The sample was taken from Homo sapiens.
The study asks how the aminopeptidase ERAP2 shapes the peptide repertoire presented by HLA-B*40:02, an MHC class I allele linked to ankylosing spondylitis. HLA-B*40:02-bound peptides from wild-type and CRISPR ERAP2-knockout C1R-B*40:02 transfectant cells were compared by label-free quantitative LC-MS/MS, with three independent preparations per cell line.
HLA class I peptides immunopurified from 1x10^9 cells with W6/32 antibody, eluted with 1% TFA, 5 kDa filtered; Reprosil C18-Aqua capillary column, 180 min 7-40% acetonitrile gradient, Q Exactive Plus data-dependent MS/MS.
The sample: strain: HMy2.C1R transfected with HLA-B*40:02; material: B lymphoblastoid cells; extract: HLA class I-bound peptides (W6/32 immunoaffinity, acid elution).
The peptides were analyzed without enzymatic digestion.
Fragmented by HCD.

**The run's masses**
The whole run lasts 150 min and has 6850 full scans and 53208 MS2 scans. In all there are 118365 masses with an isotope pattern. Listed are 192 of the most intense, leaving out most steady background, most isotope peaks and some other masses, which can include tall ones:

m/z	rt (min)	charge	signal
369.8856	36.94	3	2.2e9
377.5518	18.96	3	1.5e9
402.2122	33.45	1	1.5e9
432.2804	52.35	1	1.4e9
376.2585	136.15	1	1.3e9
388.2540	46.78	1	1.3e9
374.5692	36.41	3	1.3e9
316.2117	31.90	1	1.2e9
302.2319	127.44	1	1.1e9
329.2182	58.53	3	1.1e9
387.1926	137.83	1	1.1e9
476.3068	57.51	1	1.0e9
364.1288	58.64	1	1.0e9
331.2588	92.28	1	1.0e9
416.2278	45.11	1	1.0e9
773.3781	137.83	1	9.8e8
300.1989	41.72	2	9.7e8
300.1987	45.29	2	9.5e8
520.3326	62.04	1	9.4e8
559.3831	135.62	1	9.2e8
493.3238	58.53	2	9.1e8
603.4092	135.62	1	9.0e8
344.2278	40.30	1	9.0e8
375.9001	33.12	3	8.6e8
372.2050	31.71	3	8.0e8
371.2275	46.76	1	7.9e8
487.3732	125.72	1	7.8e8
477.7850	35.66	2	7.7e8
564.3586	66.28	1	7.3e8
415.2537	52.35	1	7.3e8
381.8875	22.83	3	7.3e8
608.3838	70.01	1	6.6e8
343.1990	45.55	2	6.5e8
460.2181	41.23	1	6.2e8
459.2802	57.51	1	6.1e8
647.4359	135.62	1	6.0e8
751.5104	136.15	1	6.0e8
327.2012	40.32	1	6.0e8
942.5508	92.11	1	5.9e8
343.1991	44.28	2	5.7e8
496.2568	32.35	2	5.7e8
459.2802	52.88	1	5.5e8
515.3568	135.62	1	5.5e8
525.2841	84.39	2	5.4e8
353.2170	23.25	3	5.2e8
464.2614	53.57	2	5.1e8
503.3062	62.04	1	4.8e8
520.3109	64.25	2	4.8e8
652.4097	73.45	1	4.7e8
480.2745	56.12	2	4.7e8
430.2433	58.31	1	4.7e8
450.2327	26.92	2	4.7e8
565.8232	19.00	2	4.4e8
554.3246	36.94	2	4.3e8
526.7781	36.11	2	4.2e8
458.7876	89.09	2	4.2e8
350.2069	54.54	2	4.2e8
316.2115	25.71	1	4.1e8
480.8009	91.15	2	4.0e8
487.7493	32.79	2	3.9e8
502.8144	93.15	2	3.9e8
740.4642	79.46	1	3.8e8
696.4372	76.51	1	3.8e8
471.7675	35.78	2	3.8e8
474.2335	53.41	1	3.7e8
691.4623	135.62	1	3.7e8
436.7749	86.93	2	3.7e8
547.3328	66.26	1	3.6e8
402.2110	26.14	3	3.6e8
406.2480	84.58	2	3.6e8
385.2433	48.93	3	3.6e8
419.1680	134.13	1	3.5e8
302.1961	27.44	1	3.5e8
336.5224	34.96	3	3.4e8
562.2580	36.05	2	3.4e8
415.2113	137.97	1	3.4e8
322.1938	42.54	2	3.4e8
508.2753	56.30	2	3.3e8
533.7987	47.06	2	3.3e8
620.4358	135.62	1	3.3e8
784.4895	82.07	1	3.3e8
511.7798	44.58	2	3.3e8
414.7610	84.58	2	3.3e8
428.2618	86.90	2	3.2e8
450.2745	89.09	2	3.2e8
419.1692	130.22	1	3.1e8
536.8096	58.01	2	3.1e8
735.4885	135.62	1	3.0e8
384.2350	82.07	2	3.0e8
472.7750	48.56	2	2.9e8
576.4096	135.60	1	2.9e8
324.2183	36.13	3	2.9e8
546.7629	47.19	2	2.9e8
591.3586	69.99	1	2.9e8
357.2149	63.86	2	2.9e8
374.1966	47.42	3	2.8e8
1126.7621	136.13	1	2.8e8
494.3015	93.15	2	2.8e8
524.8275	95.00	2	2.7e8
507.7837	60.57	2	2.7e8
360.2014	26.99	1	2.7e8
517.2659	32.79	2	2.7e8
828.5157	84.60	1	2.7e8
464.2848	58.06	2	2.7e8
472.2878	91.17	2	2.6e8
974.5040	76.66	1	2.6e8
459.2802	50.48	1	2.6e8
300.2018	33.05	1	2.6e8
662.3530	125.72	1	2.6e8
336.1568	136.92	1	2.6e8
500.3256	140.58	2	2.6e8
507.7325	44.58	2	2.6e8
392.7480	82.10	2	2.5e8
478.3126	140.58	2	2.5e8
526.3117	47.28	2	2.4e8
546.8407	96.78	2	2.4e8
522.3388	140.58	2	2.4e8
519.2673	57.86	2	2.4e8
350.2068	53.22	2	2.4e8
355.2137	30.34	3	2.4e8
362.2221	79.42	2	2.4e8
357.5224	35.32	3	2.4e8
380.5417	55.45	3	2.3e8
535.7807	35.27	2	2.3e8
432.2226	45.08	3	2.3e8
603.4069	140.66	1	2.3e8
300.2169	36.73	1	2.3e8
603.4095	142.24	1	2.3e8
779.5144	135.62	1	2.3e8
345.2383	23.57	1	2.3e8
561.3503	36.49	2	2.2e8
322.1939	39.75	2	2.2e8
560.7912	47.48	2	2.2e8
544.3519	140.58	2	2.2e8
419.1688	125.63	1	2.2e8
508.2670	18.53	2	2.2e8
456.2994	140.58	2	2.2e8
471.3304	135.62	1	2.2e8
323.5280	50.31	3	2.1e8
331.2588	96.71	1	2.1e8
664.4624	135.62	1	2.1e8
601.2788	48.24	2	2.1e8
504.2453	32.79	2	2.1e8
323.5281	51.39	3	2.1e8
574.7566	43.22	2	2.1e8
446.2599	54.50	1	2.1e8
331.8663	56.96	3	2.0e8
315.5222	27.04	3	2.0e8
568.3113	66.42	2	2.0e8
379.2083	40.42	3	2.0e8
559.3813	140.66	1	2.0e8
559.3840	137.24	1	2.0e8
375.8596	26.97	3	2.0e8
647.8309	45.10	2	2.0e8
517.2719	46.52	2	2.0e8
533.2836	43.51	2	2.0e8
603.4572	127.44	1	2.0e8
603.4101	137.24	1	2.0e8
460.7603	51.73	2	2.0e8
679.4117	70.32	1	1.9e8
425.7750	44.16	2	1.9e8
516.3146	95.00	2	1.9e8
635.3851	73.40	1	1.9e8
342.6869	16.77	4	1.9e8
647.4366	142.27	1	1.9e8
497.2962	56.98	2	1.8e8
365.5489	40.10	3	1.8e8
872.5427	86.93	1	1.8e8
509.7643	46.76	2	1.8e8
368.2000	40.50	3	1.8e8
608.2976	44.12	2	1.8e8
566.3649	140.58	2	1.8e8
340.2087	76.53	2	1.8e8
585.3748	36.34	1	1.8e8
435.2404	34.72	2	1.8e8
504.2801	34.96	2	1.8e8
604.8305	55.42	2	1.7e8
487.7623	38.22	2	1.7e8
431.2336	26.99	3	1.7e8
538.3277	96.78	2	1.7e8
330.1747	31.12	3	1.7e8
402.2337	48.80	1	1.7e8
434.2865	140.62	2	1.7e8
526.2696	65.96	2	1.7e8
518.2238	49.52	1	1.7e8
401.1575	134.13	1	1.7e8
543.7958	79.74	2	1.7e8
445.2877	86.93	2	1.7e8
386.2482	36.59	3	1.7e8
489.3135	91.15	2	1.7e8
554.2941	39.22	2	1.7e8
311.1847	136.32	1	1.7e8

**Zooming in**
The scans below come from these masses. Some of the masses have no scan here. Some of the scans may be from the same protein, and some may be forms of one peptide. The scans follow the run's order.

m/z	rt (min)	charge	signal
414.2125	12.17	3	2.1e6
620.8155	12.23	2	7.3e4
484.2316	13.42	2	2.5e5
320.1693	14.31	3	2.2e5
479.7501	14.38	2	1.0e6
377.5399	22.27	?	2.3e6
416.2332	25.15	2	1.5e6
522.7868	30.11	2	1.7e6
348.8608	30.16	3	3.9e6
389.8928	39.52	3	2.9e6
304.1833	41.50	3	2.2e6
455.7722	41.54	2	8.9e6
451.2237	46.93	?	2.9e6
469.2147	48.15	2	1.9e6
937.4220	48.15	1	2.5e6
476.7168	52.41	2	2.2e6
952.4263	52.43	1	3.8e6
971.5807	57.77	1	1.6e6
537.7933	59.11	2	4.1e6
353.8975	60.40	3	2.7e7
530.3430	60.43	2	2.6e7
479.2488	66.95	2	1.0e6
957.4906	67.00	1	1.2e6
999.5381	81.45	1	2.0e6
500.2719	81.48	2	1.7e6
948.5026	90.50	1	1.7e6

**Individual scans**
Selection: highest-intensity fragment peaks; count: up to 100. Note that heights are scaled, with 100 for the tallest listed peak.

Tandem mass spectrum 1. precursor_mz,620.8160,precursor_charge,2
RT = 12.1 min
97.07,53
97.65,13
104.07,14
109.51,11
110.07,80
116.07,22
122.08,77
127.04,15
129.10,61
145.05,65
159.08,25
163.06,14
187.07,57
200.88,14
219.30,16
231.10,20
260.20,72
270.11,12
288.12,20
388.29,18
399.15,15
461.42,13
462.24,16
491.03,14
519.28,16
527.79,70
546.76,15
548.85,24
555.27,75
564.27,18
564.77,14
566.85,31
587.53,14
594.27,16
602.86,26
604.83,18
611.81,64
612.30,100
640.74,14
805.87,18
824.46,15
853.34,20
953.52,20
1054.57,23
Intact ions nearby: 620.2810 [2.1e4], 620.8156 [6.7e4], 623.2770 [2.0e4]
Annotation:
260.20	y2 +KL
388.29	y3 +K
953.52	y8
1054.57	y9 +T
527.79	y9^2
187.07	b2 +GE
288.12	b3 +T
853.34	b8
555.27	b10^2 +KK
519.28	y9-17^2
270.11	b3-18
399.15	b4-18
546.76	b10-17^2
159.08	a2
611.81	prec-18^2
612.30	prec-17^2
231.10	internal ET
110.07	imm(H)
Top hit: GETEANNHKKL
Match probability: 0.99
Alternatives: n/a

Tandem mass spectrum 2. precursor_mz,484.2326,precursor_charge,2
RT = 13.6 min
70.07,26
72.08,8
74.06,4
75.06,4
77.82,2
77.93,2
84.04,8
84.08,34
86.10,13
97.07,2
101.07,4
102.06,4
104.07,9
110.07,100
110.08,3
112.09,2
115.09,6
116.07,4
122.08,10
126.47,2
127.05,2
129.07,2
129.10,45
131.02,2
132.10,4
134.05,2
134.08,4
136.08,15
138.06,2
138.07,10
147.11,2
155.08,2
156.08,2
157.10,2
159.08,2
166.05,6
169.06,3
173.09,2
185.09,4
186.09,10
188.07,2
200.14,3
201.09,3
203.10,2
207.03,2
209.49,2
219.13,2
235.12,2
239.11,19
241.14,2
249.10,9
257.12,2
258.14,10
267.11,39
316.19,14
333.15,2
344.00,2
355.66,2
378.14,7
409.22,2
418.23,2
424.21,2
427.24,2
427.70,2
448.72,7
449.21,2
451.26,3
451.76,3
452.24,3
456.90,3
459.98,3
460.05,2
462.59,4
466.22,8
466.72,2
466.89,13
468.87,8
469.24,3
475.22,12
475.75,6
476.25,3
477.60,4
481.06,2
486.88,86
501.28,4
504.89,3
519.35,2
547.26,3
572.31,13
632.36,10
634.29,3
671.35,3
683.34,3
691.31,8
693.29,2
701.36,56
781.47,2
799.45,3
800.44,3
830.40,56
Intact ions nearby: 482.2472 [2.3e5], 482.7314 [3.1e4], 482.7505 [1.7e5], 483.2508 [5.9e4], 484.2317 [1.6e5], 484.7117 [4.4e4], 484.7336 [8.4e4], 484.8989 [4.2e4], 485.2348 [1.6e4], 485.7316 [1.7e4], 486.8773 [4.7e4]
Annotation:
258.14	y3 +PAA
501.28	y5 +SR
572.31	y6 +A
701.36	y7 +E
830.40	y8 +E
267.11	b2 +HE
355.66	b6^2
683.34	y7-18
249.10	b2-18
378.14	b3-18
693.29	b6-17
239.11	a2
475.22	prec-18^2
159.08	internal AS
173.09	internal EA-28
201.09	internal EA
70.07	imm(P)
84.04	imm(E-18)
102.06	imm(E)
110.07	imm(H)
112.09	imm(R-17)
Top hit: HEEASRPAA
Match probability: 0.99
Alternatives: n/a

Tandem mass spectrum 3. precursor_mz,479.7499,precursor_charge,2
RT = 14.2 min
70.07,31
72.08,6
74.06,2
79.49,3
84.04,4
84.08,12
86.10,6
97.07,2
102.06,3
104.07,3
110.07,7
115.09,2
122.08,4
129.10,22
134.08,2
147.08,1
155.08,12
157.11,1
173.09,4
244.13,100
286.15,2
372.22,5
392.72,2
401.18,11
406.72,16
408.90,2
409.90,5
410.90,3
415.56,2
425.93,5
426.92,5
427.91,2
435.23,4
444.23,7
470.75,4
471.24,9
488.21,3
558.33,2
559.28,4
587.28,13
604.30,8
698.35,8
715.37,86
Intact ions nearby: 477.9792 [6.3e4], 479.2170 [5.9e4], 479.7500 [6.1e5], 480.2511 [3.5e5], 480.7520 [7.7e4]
Annotation:
147.08	y2 +GA
244.13	y3 +P
372.22	y4 +K
558.33	y6 +SV
286.15	b2 +RE
401.18	b3 +D
488.21	b4 +S
587.28	b5 +V
715.37	b6 +K
406.72	b7^2 +P
435.23	b8^2 +G
698.35	b6-17
559.28	a5
470.75	prec-18^2
471.24	prec-17^2
155.08	internal PG
70.07	imm(P)
72.08	imm(V)
84.04	imm(E-18)
84.08	imm(K-17)
102.06	imm(E)
Top hit: REDSVKPGA
Match probability: 0.99
Alternatives: n/a

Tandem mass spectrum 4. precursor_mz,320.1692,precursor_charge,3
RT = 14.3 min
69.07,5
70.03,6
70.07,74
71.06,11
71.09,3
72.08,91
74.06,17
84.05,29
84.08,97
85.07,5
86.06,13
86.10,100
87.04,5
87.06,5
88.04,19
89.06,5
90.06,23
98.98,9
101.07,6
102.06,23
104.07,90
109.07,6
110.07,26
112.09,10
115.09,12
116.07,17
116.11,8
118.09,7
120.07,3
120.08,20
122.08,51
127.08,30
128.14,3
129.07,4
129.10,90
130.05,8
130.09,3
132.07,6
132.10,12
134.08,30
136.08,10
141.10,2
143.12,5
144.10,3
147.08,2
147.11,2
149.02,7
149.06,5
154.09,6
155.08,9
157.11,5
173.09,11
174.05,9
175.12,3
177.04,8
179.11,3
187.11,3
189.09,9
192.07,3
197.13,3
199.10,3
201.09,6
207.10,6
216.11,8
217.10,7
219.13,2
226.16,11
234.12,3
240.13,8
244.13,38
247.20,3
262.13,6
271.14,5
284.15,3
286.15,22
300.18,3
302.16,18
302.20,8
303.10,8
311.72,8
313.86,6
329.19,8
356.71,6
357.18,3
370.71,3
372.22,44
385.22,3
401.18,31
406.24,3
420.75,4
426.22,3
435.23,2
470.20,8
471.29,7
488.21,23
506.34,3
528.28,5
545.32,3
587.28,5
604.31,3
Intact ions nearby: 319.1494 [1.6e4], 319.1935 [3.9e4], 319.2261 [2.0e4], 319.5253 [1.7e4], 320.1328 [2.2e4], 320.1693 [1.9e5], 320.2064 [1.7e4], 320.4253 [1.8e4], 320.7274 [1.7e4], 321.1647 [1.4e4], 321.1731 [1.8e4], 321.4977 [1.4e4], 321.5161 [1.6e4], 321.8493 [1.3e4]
Same neutral mass as scan 3, at another charge and at about the same time. Recurring here: scan 3's b2, b3, b4, b5, b8^2, y2, y3 and y4.
Annotation:
90.06	y1 +A
147.08	y2 +G
244.13	y3 +P
372.22	y4 +K
471.29	y5 +V
286.15	b2 +RE
401.18	b3 +D
488.21	b4 +S
587.28	b5 +V
435.23	b8^2 +KPG
129.07	y2-18
470.20	b4-18
426.22	b8-18^2
70.07	imm(P)
72.08	imm(V)
84.05	imm(E-18)
84.08	imm(K-17)
88.04	imm(D)
102.06	imm(E)
112.09	imm(R-17)
Top hit: REDSVKPGA
Match probability: 0.99
Alternatives: n/a

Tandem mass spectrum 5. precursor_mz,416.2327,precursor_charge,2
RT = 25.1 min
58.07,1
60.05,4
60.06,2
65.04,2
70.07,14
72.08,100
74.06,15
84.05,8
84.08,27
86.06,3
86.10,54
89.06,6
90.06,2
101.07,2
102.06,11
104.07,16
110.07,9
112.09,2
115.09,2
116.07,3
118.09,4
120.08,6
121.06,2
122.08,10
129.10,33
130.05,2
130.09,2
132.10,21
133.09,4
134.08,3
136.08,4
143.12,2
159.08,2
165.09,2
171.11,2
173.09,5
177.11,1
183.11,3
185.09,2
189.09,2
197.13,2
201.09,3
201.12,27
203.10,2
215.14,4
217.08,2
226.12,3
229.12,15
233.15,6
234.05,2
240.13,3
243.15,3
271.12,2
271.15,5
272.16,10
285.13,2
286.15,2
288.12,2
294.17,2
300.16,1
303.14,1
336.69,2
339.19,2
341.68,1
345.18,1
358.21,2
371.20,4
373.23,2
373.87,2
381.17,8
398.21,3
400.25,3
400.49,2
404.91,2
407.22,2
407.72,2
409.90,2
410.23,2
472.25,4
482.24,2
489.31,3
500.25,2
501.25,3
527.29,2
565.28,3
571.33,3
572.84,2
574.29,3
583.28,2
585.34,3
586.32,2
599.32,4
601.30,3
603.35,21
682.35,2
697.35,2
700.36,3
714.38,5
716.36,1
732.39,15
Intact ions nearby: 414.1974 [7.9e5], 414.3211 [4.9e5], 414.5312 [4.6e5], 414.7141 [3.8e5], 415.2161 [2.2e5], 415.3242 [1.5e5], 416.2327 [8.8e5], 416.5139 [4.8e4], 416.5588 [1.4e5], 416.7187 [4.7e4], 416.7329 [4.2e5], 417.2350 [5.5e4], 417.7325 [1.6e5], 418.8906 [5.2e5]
Annotation:
132.10	y1 +L
233.15	y2 +T
489.31	y5 +KGA
603.35	y6 +N
732.39	y7 +E
229.12	b2 +VE
599.32	b6
300.16	b6^2
700.36	b7 +T
215.14	y2-18
585.34	y6-18
586.32	y6-17
714.38	y7-18
682.35	b7-18
341.68	b7-18^2
201.12	a2
407.22	prec-18^2
407.72	prec-17^2
173.09	internal AT
243.15	internal NK
358.21	internal KGAT
371.20	internal NKGA
72.08	imm(V)
74.06	imm(T)
84.05	imm(E-18)
84.08	imm(K-17)
86.10	imm(L/I)
102.06	imm(E)
Top hit: VENKGATL
Match probability: 0.98
Alternatives: n/a

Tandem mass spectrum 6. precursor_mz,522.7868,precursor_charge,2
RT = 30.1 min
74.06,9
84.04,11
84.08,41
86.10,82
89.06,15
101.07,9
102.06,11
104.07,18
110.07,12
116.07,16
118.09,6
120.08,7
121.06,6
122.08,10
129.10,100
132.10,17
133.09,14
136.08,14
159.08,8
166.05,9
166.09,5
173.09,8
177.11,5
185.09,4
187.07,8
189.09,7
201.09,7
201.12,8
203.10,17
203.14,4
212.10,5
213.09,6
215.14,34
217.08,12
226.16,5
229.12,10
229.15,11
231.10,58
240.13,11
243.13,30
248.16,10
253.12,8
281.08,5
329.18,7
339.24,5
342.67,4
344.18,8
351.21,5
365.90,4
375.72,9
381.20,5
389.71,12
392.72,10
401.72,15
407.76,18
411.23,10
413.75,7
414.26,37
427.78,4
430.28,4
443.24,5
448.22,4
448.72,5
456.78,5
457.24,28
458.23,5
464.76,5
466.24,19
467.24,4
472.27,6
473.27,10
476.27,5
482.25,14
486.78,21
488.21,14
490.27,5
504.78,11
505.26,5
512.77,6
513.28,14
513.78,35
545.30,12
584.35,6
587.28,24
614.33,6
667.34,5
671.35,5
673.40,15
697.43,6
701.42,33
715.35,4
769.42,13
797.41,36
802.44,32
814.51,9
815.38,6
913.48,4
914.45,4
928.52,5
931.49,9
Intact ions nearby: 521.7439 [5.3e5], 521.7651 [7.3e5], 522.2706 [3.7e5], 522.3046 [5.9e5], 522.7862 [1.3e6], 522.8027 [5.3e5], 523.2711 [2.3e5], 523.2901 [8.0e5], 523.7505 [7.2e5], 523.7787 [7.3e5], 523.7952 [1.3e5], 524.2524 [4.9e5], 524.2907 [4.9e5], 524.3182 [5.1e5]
Annotation:
132.10	y1 +L
203.14	y2 +A
430.28	y4 +RA
545.30	y5 +D
673.40	y6 +K
802.44	y7 +E
401.72	y7^2
931.49	y8 +E
466.24	y8^2
243.13	b2 +LE
913.48	b8
457.24	b8^2
392.72	y7-18^2
914.45	y8-17
448.72	b8-17^2
215.14	a2
344.18	a3
513.78	prec-18^2
84.04	imm(E-18)
84.08	imm(K-17)
86.10	imm(L/I)
102.06	imm(E)
Top hit: LEEKDRAAL
Match probability: 0.99
Alternatives: n/a

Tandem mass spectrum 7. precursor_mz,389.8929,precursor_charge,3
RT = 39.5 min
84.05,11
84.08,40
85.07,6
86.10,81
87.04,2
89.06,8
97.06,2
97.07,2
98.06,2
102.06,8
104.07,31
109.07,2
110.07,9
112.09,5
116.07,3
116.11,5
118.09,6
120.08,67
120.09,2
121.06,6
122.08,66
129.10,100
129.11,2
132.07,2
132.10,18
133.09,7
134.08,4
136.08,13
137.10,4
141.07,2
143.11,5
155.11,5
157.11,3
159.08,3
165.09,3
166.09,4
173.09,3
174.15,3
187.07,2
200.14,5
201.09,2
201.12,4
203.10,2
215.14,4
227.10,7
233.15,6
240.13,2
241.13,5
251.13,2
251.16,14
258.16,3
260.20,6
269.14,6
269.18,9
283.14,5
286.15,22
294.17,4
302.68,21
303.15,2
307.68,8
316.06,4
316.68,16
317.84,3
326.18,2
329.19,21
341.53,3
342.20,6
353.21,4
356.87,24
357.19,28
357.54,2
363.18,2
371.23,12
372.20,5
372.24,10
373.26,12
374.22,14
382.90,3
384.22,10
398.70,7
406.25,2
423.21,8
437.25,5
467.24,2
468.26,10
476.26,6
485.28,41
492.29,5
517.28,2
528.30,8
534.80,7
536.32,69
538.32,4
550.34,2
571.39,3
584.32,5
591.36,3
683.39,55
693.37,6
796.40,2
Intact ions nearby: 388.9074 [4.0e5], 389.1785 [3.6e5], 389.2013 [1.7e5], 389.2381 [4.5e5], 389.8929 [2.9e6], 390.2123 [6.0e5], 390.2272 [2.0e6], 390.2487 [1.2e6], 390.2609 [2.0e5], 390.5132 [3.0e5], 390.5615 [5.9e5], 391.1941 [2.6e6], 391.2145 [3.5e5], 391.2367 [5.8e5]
Annotation:
118.09	y1 +V
373.26	y3 +RV
536.32	y4 +Y
683.39	y5 +F
342.20	y5^2
406.25	y6^2 +K
286.15	b2 +RE
357.19	b3 +A
485.28	b4 +K
316.68	b5^2 +F
476.26	b7^2 +YR
468.26	b4-17
307.68	b5-18^2
517.28	b8-17^2
129.11	a1
258.16	a2
329.19	a3
384.22	prec-17^3
467.24	internal FYR
84.05	imm(E-18)
84.08	imm(K-17)
102.06	imm(E)
112.09	imm(R-17)
120.08	imm(F)
136.08	imm(Y)
Top hit: REAKFYRVV
Match probability: 0.99
Alternatives: n/a

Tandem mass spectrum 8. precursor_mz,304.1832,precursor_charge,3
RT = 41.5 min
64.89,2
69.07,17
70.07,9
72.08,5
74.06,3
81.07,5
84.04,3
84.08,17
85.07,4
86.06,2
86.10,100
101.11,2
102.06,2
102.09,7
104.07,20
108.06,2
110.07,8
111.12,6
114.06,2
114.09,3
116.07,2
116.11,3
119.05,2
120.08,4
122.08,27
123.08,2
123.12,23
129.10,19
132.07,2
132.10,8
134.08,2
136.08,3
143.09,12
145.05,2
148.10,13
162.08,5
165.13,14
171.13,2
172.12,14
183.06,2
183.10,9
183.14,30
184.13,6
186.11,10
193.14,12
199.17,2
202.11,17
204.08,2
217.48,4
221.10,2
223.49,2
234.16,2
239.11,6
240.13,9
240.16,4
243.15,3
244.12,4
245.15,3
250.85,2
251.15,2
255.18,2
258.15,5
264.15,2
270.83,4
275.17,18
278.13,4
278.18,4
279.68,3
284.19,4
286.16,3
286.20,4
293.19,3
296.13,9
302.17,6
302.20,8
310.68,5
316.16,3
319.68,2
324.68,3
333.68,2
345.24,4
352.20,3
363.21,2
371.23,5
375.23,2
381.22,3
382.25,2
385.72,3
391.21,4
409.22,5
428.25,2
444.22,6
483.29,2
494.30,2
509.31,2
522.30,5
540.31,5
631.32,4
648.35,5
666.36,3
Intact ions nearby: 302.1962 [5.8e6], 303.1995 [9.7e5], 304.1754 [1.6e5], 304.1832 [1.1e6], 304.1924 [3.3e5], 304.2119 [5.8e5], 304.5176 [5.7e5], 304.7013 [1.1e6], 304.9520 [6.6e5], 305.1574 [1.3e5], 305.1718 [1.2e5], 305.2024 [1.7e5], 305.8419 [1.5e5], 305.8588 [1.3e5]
Annotation:
132.10	y1 +L
382.25	y3 +HI
483.29	y4 +T
540.31	y5 +G
258.15	b2 +KE
371.23	b3 +I
428.25	b4 +G
666.36	b6 +TH
333.68	b6^2
114.09	y1-18
522.30	y5-18
240.13	b2-18
648.35	b6-18
324.68	b6-18^2
381.22	b7-18^2
101.11	a1
278.13	internal GTH-18
296.13	internal GTH
352.20	internal THI
409.22	internal IGTH
74.06	imm(T)
84.04	imm(E-18)
84.08	imm(K-17)
86.10	imm(L/I)
102.06	imm(E)
110.07	imm(H)
Top hit: KEIGTHIL
Match probability: 0.99
Alternatives: n/a

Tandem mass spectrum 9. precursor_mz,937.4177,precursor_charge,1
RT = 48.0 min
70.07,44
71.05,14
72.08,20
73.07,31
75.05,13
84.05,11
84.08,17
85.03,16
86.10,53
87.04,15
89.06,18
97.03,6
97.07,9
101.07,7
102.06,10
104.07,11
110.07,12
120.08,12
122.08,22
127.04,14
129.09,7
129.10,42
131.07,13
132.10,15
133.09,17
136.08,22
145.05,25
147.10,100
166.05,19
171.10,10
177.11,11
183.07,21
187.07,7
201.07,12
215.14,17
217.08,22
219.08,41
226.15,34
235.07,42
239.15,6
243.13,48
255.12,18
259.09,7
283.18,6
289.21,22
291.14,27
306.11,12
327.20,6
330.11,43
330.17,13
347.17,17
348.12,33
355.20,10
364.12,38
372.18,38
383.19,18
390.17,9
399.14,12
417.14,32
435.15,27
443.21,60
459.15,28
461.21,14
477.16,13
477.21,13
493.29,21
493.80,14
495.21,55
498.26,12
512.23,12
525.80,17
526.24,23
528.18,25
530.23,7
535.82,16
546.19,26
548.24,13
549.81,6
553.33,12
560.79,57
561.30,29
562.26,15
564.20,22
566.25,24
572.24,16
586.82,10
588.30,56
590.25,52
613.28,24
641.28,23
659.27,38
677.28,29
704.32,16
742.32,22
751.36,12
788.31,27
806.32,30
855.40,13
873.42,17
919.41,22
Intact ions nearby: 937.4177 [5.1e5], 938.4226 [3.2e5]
Annotation:
132.10	y1 +L
495.21	y4 +M[Oxidation]SE
566.25	y5 +A
243.13	b2 +LE
372.18	b3 +E
443.21	b4 +A
590.25	b5 +M[Oxidation]
677.28	b6 +S
806.32	b7 +E
330.17	y3-18
477.21	y4-18
548.24	y5-18
572.24	b5-18
613.28	b6-64
659.27	b6-18
788.31	b7-18
215.14	a2
562.26	a5
873.42	prec-64
919.41	prec-18
306.11	internal AM[Oxidation]S
348.12	internal EAM[Oxidation]
364.12	internal M[Oxidation]SE
435.15	internal EAM[Oxidation]S
84.05	imm(E-18)
86.10	imm(L/I)
102.06	imm(E)
Top hit: LEEAM[Oxidation]SEL
Match probability: 0.99
Alternatives: n/a

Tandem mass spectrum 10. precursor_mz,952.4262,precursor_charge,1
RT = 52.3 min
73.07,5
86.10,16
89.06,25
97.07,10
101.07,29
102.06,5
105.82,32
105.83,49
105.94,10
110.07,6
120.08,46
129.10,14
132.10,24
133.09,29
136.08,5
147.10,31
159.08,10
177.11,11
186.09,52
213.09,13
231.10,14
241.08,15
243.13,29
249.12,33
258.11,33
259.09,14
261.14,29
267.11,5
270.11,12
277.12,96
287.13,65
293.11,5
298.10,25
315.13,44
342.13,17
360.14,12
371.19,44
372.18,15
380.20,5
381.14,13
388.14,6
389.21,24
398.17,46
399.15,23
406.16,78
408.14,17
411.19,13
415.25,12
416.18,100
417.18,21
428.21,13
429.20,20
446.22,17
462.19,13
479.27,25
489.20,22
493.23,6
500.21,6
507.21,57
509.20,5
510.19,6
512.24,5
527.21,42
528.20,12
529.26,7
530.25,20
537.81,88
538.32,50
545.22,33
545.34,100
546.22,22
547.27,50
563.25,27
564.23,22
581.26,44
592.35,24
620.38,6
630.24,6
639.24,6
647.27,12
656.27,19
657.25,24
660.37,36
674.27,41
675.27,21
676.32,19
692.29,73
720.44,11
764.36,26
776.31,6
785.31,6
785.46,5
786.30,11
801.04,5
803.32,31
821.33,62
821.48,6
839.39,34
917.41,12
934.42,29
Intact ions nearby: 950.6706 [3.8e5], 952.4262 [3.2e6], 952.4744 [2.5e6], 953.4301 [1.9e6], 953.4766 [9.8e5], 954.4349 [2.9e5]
Annotation:
132.10	y1 +L
261.14	y2 +E
389.21	y3 +Q
446.22	y4 +G
547.27	y5 +T
676.32	y6 +E
277.12	b2 +FE
406.16	b3 +E
507.21	b4 +T
564.23	b5 +G
692.29	b6 +Q
821.33	b7 +E
243.13	y2-18
371.19	y3-18
428.21	y4-18
429.20	y4-17
529.26	y5-18
530.25	y5-17
489.20	b4-18
546.22	b5-18
674.27	b6-18
675.27	b6-17
803.32	b7-18
249.12	a2
934.42	prec-18
287.13	internal TGQ
315.13	internal GQE
342.13	internal EET-18
360.14	internal EET
416.18	internal ETGQ
86.10	imm(L/I)
101.07	imm(Q)
102.06	imm(E)
120.08	imm(F)
Top hit: FEETGQEL
Match probability: 0.99
Alternatives: n/a
Probably mixed in: YEDISRGL, charge 1, m/z 952.47; its peaks: b2 293.11, b3 408.14, y5 545.34, y6 660.37, b6 764.36

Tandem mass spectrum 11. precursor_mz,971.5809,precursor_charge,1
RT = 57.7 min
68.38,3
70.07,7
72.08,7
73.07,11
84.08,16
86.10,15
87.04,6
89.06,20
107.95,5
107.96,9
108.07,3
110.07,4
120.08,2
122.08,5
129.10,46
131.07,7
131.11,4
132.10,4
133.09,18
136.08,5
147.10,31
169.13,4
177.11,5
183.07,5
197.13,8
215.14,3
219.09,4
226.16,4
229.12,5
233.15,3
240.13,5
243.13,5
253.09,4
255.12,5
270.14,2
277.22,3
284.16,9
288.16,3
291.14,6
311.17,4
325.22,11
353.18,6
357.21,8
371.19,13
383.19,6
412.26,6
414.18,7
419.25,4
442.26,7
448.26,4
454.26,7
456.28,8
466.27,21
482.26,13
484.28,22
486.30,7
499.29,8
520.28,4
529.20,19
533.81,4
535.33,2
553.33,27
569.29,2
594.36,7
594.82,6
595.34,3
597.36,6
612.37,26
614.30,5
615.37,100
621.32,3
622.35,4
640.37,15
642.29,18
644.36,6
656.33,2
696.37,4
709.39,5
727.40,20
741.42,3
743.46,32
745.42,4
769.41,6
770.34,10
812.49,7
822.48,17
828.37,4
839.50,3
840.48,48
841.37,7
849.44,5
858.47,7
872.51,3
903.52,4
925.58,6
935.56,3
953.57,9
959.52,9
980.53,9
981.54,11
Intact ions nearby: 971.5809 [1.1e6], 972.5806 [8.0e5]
Annotation:
132.10	y1 +L
419.25	y4 +SSI
615.37	y6 +PV
743.46	y7 +K
872.51	y8 +E
229.12	b2 +VE
357.21	b3 +K
454.26	b4 +P
553.33	b5 +V
640.37	b6 +S
727.40	b7 +S
840.48	b8 +I
597.36	y6-18
535.33	b5-18
709.39	b7-18
822.48	b8-18
612.37	a6
812.49	a8
953.57	prec-18
270.14	internal SSI-18
284.16	internal PVS
288.16	internal SSI
325.22	internal KPV
371.19	internal PVSS
412.26	internal KPVS
484.28	internal PVSSI
70.07	imm(P)
72.08	imm(V)
84.08	imm(K-17)
86.10	imm(L/I)
Top hit: VEKPVSSIL
Match probability: 0.99
Alternatives: n/a

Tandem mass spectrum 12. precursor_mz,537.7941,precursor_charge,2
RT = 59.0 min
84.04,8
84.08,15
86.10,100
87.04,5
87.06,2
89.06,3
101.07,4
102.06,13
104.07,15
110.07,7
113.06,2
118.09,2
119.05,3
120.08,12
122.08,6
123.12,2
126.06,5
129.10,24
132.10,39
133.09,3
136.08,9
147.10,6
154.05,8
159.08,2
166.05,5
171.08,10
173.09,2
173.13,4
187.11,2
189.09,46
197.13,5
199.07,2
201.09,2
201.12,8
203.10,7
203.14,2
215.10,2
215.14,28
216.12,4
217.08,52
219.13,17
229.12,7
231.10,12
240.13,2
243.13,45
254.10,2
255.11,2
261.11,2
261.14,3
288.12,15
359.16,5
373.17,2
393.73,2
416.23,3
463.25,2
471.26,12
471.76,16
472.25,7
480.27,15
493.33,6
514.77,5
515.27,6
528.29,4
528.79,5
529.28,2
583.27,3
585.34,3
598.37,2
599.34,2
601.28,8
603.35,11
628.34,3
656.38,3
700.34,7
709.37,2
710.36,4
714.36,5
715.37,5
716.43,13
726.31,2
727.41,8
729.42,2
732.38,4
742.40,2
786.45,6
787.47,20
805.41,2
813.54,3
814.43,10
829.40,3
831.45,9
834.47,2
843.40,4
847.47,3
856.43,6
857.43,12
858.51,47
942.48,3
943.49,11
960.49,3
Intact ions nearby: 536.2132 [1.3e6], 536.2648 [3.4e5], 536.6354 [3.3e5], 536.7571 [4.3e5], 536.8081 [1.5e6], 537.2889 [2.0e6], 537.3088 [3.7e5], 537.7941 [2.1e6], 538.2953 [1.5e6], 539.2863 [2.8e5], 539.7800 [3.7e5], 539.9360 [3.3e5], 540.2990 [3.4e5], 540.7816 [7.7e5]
Annotation:
132.10	y1 +L
261.14	y2 +E
603.35	y5 +RSV
716.43	y6 +I
787.47	y7 +A
858.51	y8 +A
217.08	b2 +SE
288.12	b3 +A
359.16	b4 +A
628.34	b6 +IR
715.37	b7 +S
814.43	b8 +V
943.49	b9 +E
243.13	y2-18
585.34	y5-18
199.07	b2-18
189.09	a2
786.45	a8
529.28	prec-17^2
173.09	internal EA-28
187.11	internal SV
201.09	internal EA
201.12	internal VE-28
229.12	internal VE
472.25	internal RSVE
84.04	imm(E-18)
86.10	imm(L/I)
102.06	imm(E)
Top hit: SEAAIRSVEL
Match probability: 0.99
Alternatives: n/a

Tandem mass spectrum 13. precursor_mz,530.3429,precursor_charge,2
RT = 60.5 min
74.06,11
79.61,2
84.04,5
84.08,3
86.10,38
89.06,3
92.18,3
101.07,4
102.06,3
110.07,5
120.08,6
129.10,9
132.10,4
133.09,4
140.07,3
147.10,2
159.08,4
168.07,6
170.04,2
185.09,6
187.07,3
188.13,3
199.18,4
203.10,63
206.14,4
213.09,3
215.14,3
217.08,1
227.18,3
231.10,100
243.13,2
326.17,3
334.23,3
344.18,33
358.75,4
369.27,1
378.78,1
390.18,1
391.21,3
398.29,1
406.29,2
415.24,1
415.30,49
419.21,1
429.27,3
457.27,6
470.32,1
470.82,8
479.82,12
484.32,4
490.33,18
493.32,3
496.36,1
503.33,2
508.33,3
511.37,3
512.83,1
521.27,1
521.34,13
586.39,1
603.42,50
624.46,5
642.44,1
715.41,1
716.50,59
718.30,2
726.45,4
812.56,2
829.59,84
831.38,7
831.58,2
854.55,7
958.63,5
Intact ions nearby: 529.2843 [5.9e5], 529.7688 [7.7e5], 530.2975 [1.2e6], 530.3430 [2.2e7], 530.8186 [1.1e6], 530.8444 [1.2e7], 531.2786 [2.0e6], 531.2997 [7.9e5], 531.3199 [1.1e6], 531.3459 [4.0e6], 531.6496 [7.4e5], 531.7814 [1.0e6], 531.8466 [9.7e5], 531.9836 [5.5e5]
Annotation:
490.33	y4
603.42	y5 +I
716.50	y6 +L
829.59	y7 +I
958.63	y8 +E
231.10	b2 +TE
344.18	b3 +I
457.27	b4 +L
213.09	b2-18
326.17	b3-18
74.06	a1
203.10	a2
521.34	prec-18^2
199.18	internal IL-28
215.14	internal EI-28
227.18	internal IL
243.13	internal EI
84.04	imm(E-18)
86.10	imm(L/I)
102.06	imm(E)
120.08	imm(F)
Top hit: TEILIFIIV-[Amidated]
Match probability: 0.99
Alternatives: n/a

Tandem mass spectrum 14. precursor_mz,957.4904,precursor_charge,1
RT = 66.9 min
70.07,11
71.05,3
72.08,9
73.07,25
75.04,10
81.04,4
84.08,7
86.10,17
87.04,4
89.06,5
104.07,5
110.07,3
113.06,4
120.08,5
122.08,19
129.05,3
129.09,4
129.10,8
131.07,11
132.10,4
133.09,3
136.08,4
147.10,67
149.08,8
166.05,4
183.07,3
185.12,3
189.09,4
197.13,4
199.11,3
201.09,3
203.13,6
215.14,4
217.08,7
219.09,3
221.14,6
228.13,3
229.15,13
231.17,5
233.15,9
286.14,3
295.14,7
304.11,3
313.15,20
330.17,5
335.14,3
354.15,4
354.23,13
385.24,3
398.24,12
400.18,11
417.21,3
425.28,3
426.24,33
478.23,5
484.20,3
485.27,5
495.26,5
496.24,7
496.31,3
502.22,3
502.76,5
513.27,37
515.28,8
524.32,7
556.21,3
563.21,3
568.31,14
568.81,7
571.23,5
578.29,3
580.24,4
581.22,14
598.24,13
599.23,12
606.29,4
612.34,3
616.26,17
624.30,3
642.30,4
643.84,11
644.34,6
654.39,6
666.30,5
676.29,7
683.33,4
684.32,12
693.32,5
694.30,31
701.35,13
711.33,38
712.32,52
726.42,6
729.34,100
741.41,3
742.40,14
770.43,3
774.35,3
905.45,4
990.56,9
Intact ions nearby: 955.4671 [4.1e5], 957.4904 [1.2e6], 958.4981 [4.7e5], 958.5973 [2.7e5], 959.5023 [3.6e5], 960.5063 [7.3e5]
Annotation:
132.10	y1 +L
229.15	y2 +P
654.39	y6
741.41	y7 +S
217.08	b2 +SE
304.11	b3 +S
502.22	b5 +PT
616.26	b6 +N
729.34	b7 +I
484.20	b5-18
598.24	b6-18
599.23	b6-17
711.33	b7-18
712.32	b7-17
189.09	a2
701.35	a7
286.14	internal SPT
295.14	internal PTN-18
313.15	internal PTN
400.18	internal SPTN
426.24	internal PTNI
70.07	imm(P)
86.10	imm(L/I)
Top hit: SESPTNIPL
Match probability: 0.99
Alternatives: n/a

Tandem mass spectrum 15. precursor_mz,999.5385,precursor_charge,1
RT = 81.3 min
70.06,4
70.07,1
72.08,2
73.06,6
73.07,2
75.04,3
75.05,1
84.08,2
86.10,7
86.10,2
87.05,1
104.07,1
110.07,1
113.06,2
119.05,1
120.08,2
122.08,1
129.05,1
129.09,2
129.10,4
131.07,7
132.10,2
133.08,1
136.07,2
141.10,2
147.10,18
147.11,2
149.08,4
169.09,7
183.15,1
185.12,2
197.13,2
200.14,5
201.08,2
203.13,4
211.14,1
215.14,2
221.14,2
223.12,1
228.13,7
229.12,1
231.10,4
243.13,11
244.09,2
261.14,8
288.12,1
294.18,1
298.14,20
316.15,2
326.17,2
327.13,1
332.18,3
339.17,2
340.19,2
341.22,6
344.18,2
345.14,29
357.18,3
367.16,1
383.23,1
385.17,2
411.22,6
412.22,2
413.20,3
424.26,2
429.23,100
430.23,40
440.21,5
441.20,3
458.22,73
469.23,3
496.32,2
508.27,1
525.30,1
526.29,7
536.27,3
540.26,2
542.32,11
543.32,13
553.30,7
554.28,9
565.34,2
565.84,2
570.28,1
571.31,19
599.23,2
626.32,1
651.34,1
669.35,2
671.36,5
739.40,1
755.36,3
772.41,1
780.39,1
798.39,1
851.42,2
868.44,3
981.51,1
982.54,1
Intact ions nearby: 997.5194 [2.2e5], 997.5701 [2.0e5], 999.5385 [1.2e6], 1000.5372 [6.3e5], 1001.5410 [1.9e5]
Annotation:
132.10	y1 +I
261.14	y2 +E
332.18	y3 +A
429.23	y4 +P
542.32	y5 +I
231.10	b2 +TE
345.14	b3 +N
458.22	b4 +I
571.31	b5 +I
739.40	b7 +PA
868.44	b8 +E
243.13	y2-18
411.22	y4-18
440.21	b4-18
441.20	b4-17
553.30	b5-18
554.28	b5-17
651.34	b6-17
851.42	b8-17
430.23	a4
543.32	a5
200.14	internal NI-28
211.14	internal IP
228.13	internal NI
244.09	internal EN
298.14	internal PAE
339.17	internal ENI-18
341.22	internal NII
357.18	internal ENI
70.06	imm(P)
86.10	imm(L/I)
87.05	imm(N)
Top hit: TENIIPAEI
Match probability: 0.99
Alternatives: n/a

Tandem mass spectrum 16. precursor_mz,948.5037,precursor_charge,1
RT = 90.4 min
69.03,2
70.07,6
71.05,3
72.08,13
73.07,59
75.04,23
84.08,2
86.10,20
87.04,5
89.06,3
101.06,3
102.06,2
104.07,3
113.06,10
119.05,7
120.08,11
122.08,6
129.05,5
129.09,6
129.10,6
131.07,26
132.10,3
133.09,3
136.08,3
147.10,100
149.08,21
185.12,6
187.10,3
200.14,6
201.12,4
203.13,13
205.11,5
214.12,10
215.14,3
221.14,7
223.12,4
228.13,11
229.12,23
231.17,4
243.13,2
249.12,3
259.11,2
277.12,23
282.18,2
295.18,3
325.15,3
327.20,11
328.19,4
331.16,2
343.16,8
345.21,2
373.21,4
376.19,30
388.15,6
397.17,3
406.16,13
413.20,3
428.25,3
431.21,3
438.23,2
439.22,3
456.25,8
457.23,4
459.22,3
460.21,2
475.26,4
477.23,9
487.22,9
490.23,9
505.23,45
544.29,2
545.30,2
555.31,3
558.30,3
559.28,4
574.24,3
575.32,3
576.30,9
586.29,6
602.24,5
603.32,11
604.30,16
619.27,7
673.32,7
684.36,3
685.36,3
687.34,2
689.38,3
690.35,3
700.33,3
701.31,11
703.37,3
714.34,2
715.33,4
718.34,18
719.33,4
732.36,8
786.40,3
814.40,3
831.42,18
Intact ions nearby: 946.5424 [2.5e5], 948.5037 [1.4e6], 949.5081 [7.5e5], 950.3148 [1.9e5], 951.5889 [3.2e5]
Annotation:
231.17	y2 +IV
345.21	y3 +N
229.12	b2 +VE
376.19	b3 +F
505.23	b4 +E
604.30	b5 +V
718.34	b6 +N
831.42	b7 +I
327.20	y3-18
555.31	y5-18
703.37	y6-17
487.22	b4-18
586.29	b5-18
700.33	b6-18
701.31	b6-17
814.40	b7-17
201.12	a2
477.23	a4
576.30	a5
690.35	a6
325.15	internal EVN-18
343.16	internal EVN
388.15	internal EFE-18
406.16	internal EFE
456.25	internal EVNI
490.23	internal FEVN
72.08	imm(V)
86.10	imm(L/I)
102.06	imm(E)
120.08	imm(F)
Top hit: VEFEVNIV
Match probability: 0.98
Alternatives: n/a

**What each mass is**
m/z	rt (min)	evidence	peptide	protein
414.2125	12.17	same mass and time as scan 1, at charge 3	GETEANNHKKL	UBA2
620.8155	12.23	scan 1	GETEANNHKKL	UBA2
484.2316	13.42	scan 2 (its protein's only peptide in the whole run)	HEEASRPAA	SIPA1 (rests on one peptide)
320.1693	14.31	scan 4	REDSVKPGA	HNRNPA3
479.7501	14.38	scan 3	REDSVKPGA	HNRNPA3
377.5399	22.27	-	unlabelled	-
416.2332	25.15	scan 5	VENKGATL	DOCK2
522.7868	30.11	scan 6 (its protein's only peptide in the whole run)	LEEKDRAAL	ADCK5 (rests on one peptide)
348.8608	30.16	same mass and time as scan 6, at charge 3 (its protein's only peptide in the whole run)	LEEKDRAAL	ADCK5 (rests on one peptide)
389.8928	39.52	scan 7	REAKFYRVV	LTN1
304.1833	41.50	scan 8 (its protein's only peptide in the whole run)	KEIGTHIL	TRAPPC13 (rests on one peptide)
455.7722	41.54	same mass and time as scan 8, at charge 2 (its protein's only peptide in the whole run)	KEIGTHIL	TRAPPC13 (rests on one peptide)
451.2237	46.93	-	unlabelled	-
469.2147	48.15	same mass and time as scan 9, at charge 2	LEEAM[Oxidation]SEL	TTC7A
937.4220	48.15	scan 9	LEEAM[Oxidation]SEL	TTC7A
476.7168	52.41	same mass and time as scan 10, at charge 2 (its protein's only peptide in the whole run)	FEETGQEL	ARL3 (rests on one peptide)
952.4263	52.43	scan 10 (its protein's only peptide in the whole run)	FEETGQEL	ARL3 (rests on one peptide)
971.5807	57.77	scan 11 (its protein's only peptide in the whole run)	VEKPVSSIL	EVL (rests on one peptide)
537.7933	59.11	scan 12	SEAAIRSVEL	VPS26C
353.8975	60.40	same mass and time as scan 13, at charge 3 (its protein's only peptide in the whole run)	TEILIFIIV-[Amidated]	OR8H2 (rests on one peptide)
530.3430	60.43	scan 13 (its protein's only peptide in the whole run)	TEILIFIIV-[Amidated]	OR8H2 (rests on one peptide)
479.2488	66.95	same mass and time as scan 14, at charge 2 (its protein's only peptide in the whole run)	SESPTNIPL	PLEKHG2 (rests on one peptide)
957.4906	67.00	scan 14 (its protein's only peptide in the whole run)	SESPTNIPL	PLEKHG2 (rests on one peptide)
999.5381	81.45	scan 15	TENIIPAEI	DOCK2
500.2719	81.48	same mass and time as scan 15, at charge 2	TENIIPAEI	DOCK2
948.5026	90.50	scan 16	VEFEVNIV	VPS26C

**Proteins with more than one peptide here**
- Scans 5 and 15: 2 peptides of Dedicator of cytokinesis protein 2 (DOCK2, Q92608). These scans cover residues 77-85 and 575-582 of its 1830 residues.
- Scans 12 and 16: 2 peptides of Vacuolar protein sorting-associated protein 26C (VPS26C, O14972). These scans cover residues 202-211 and 270-277 of its 297 residues.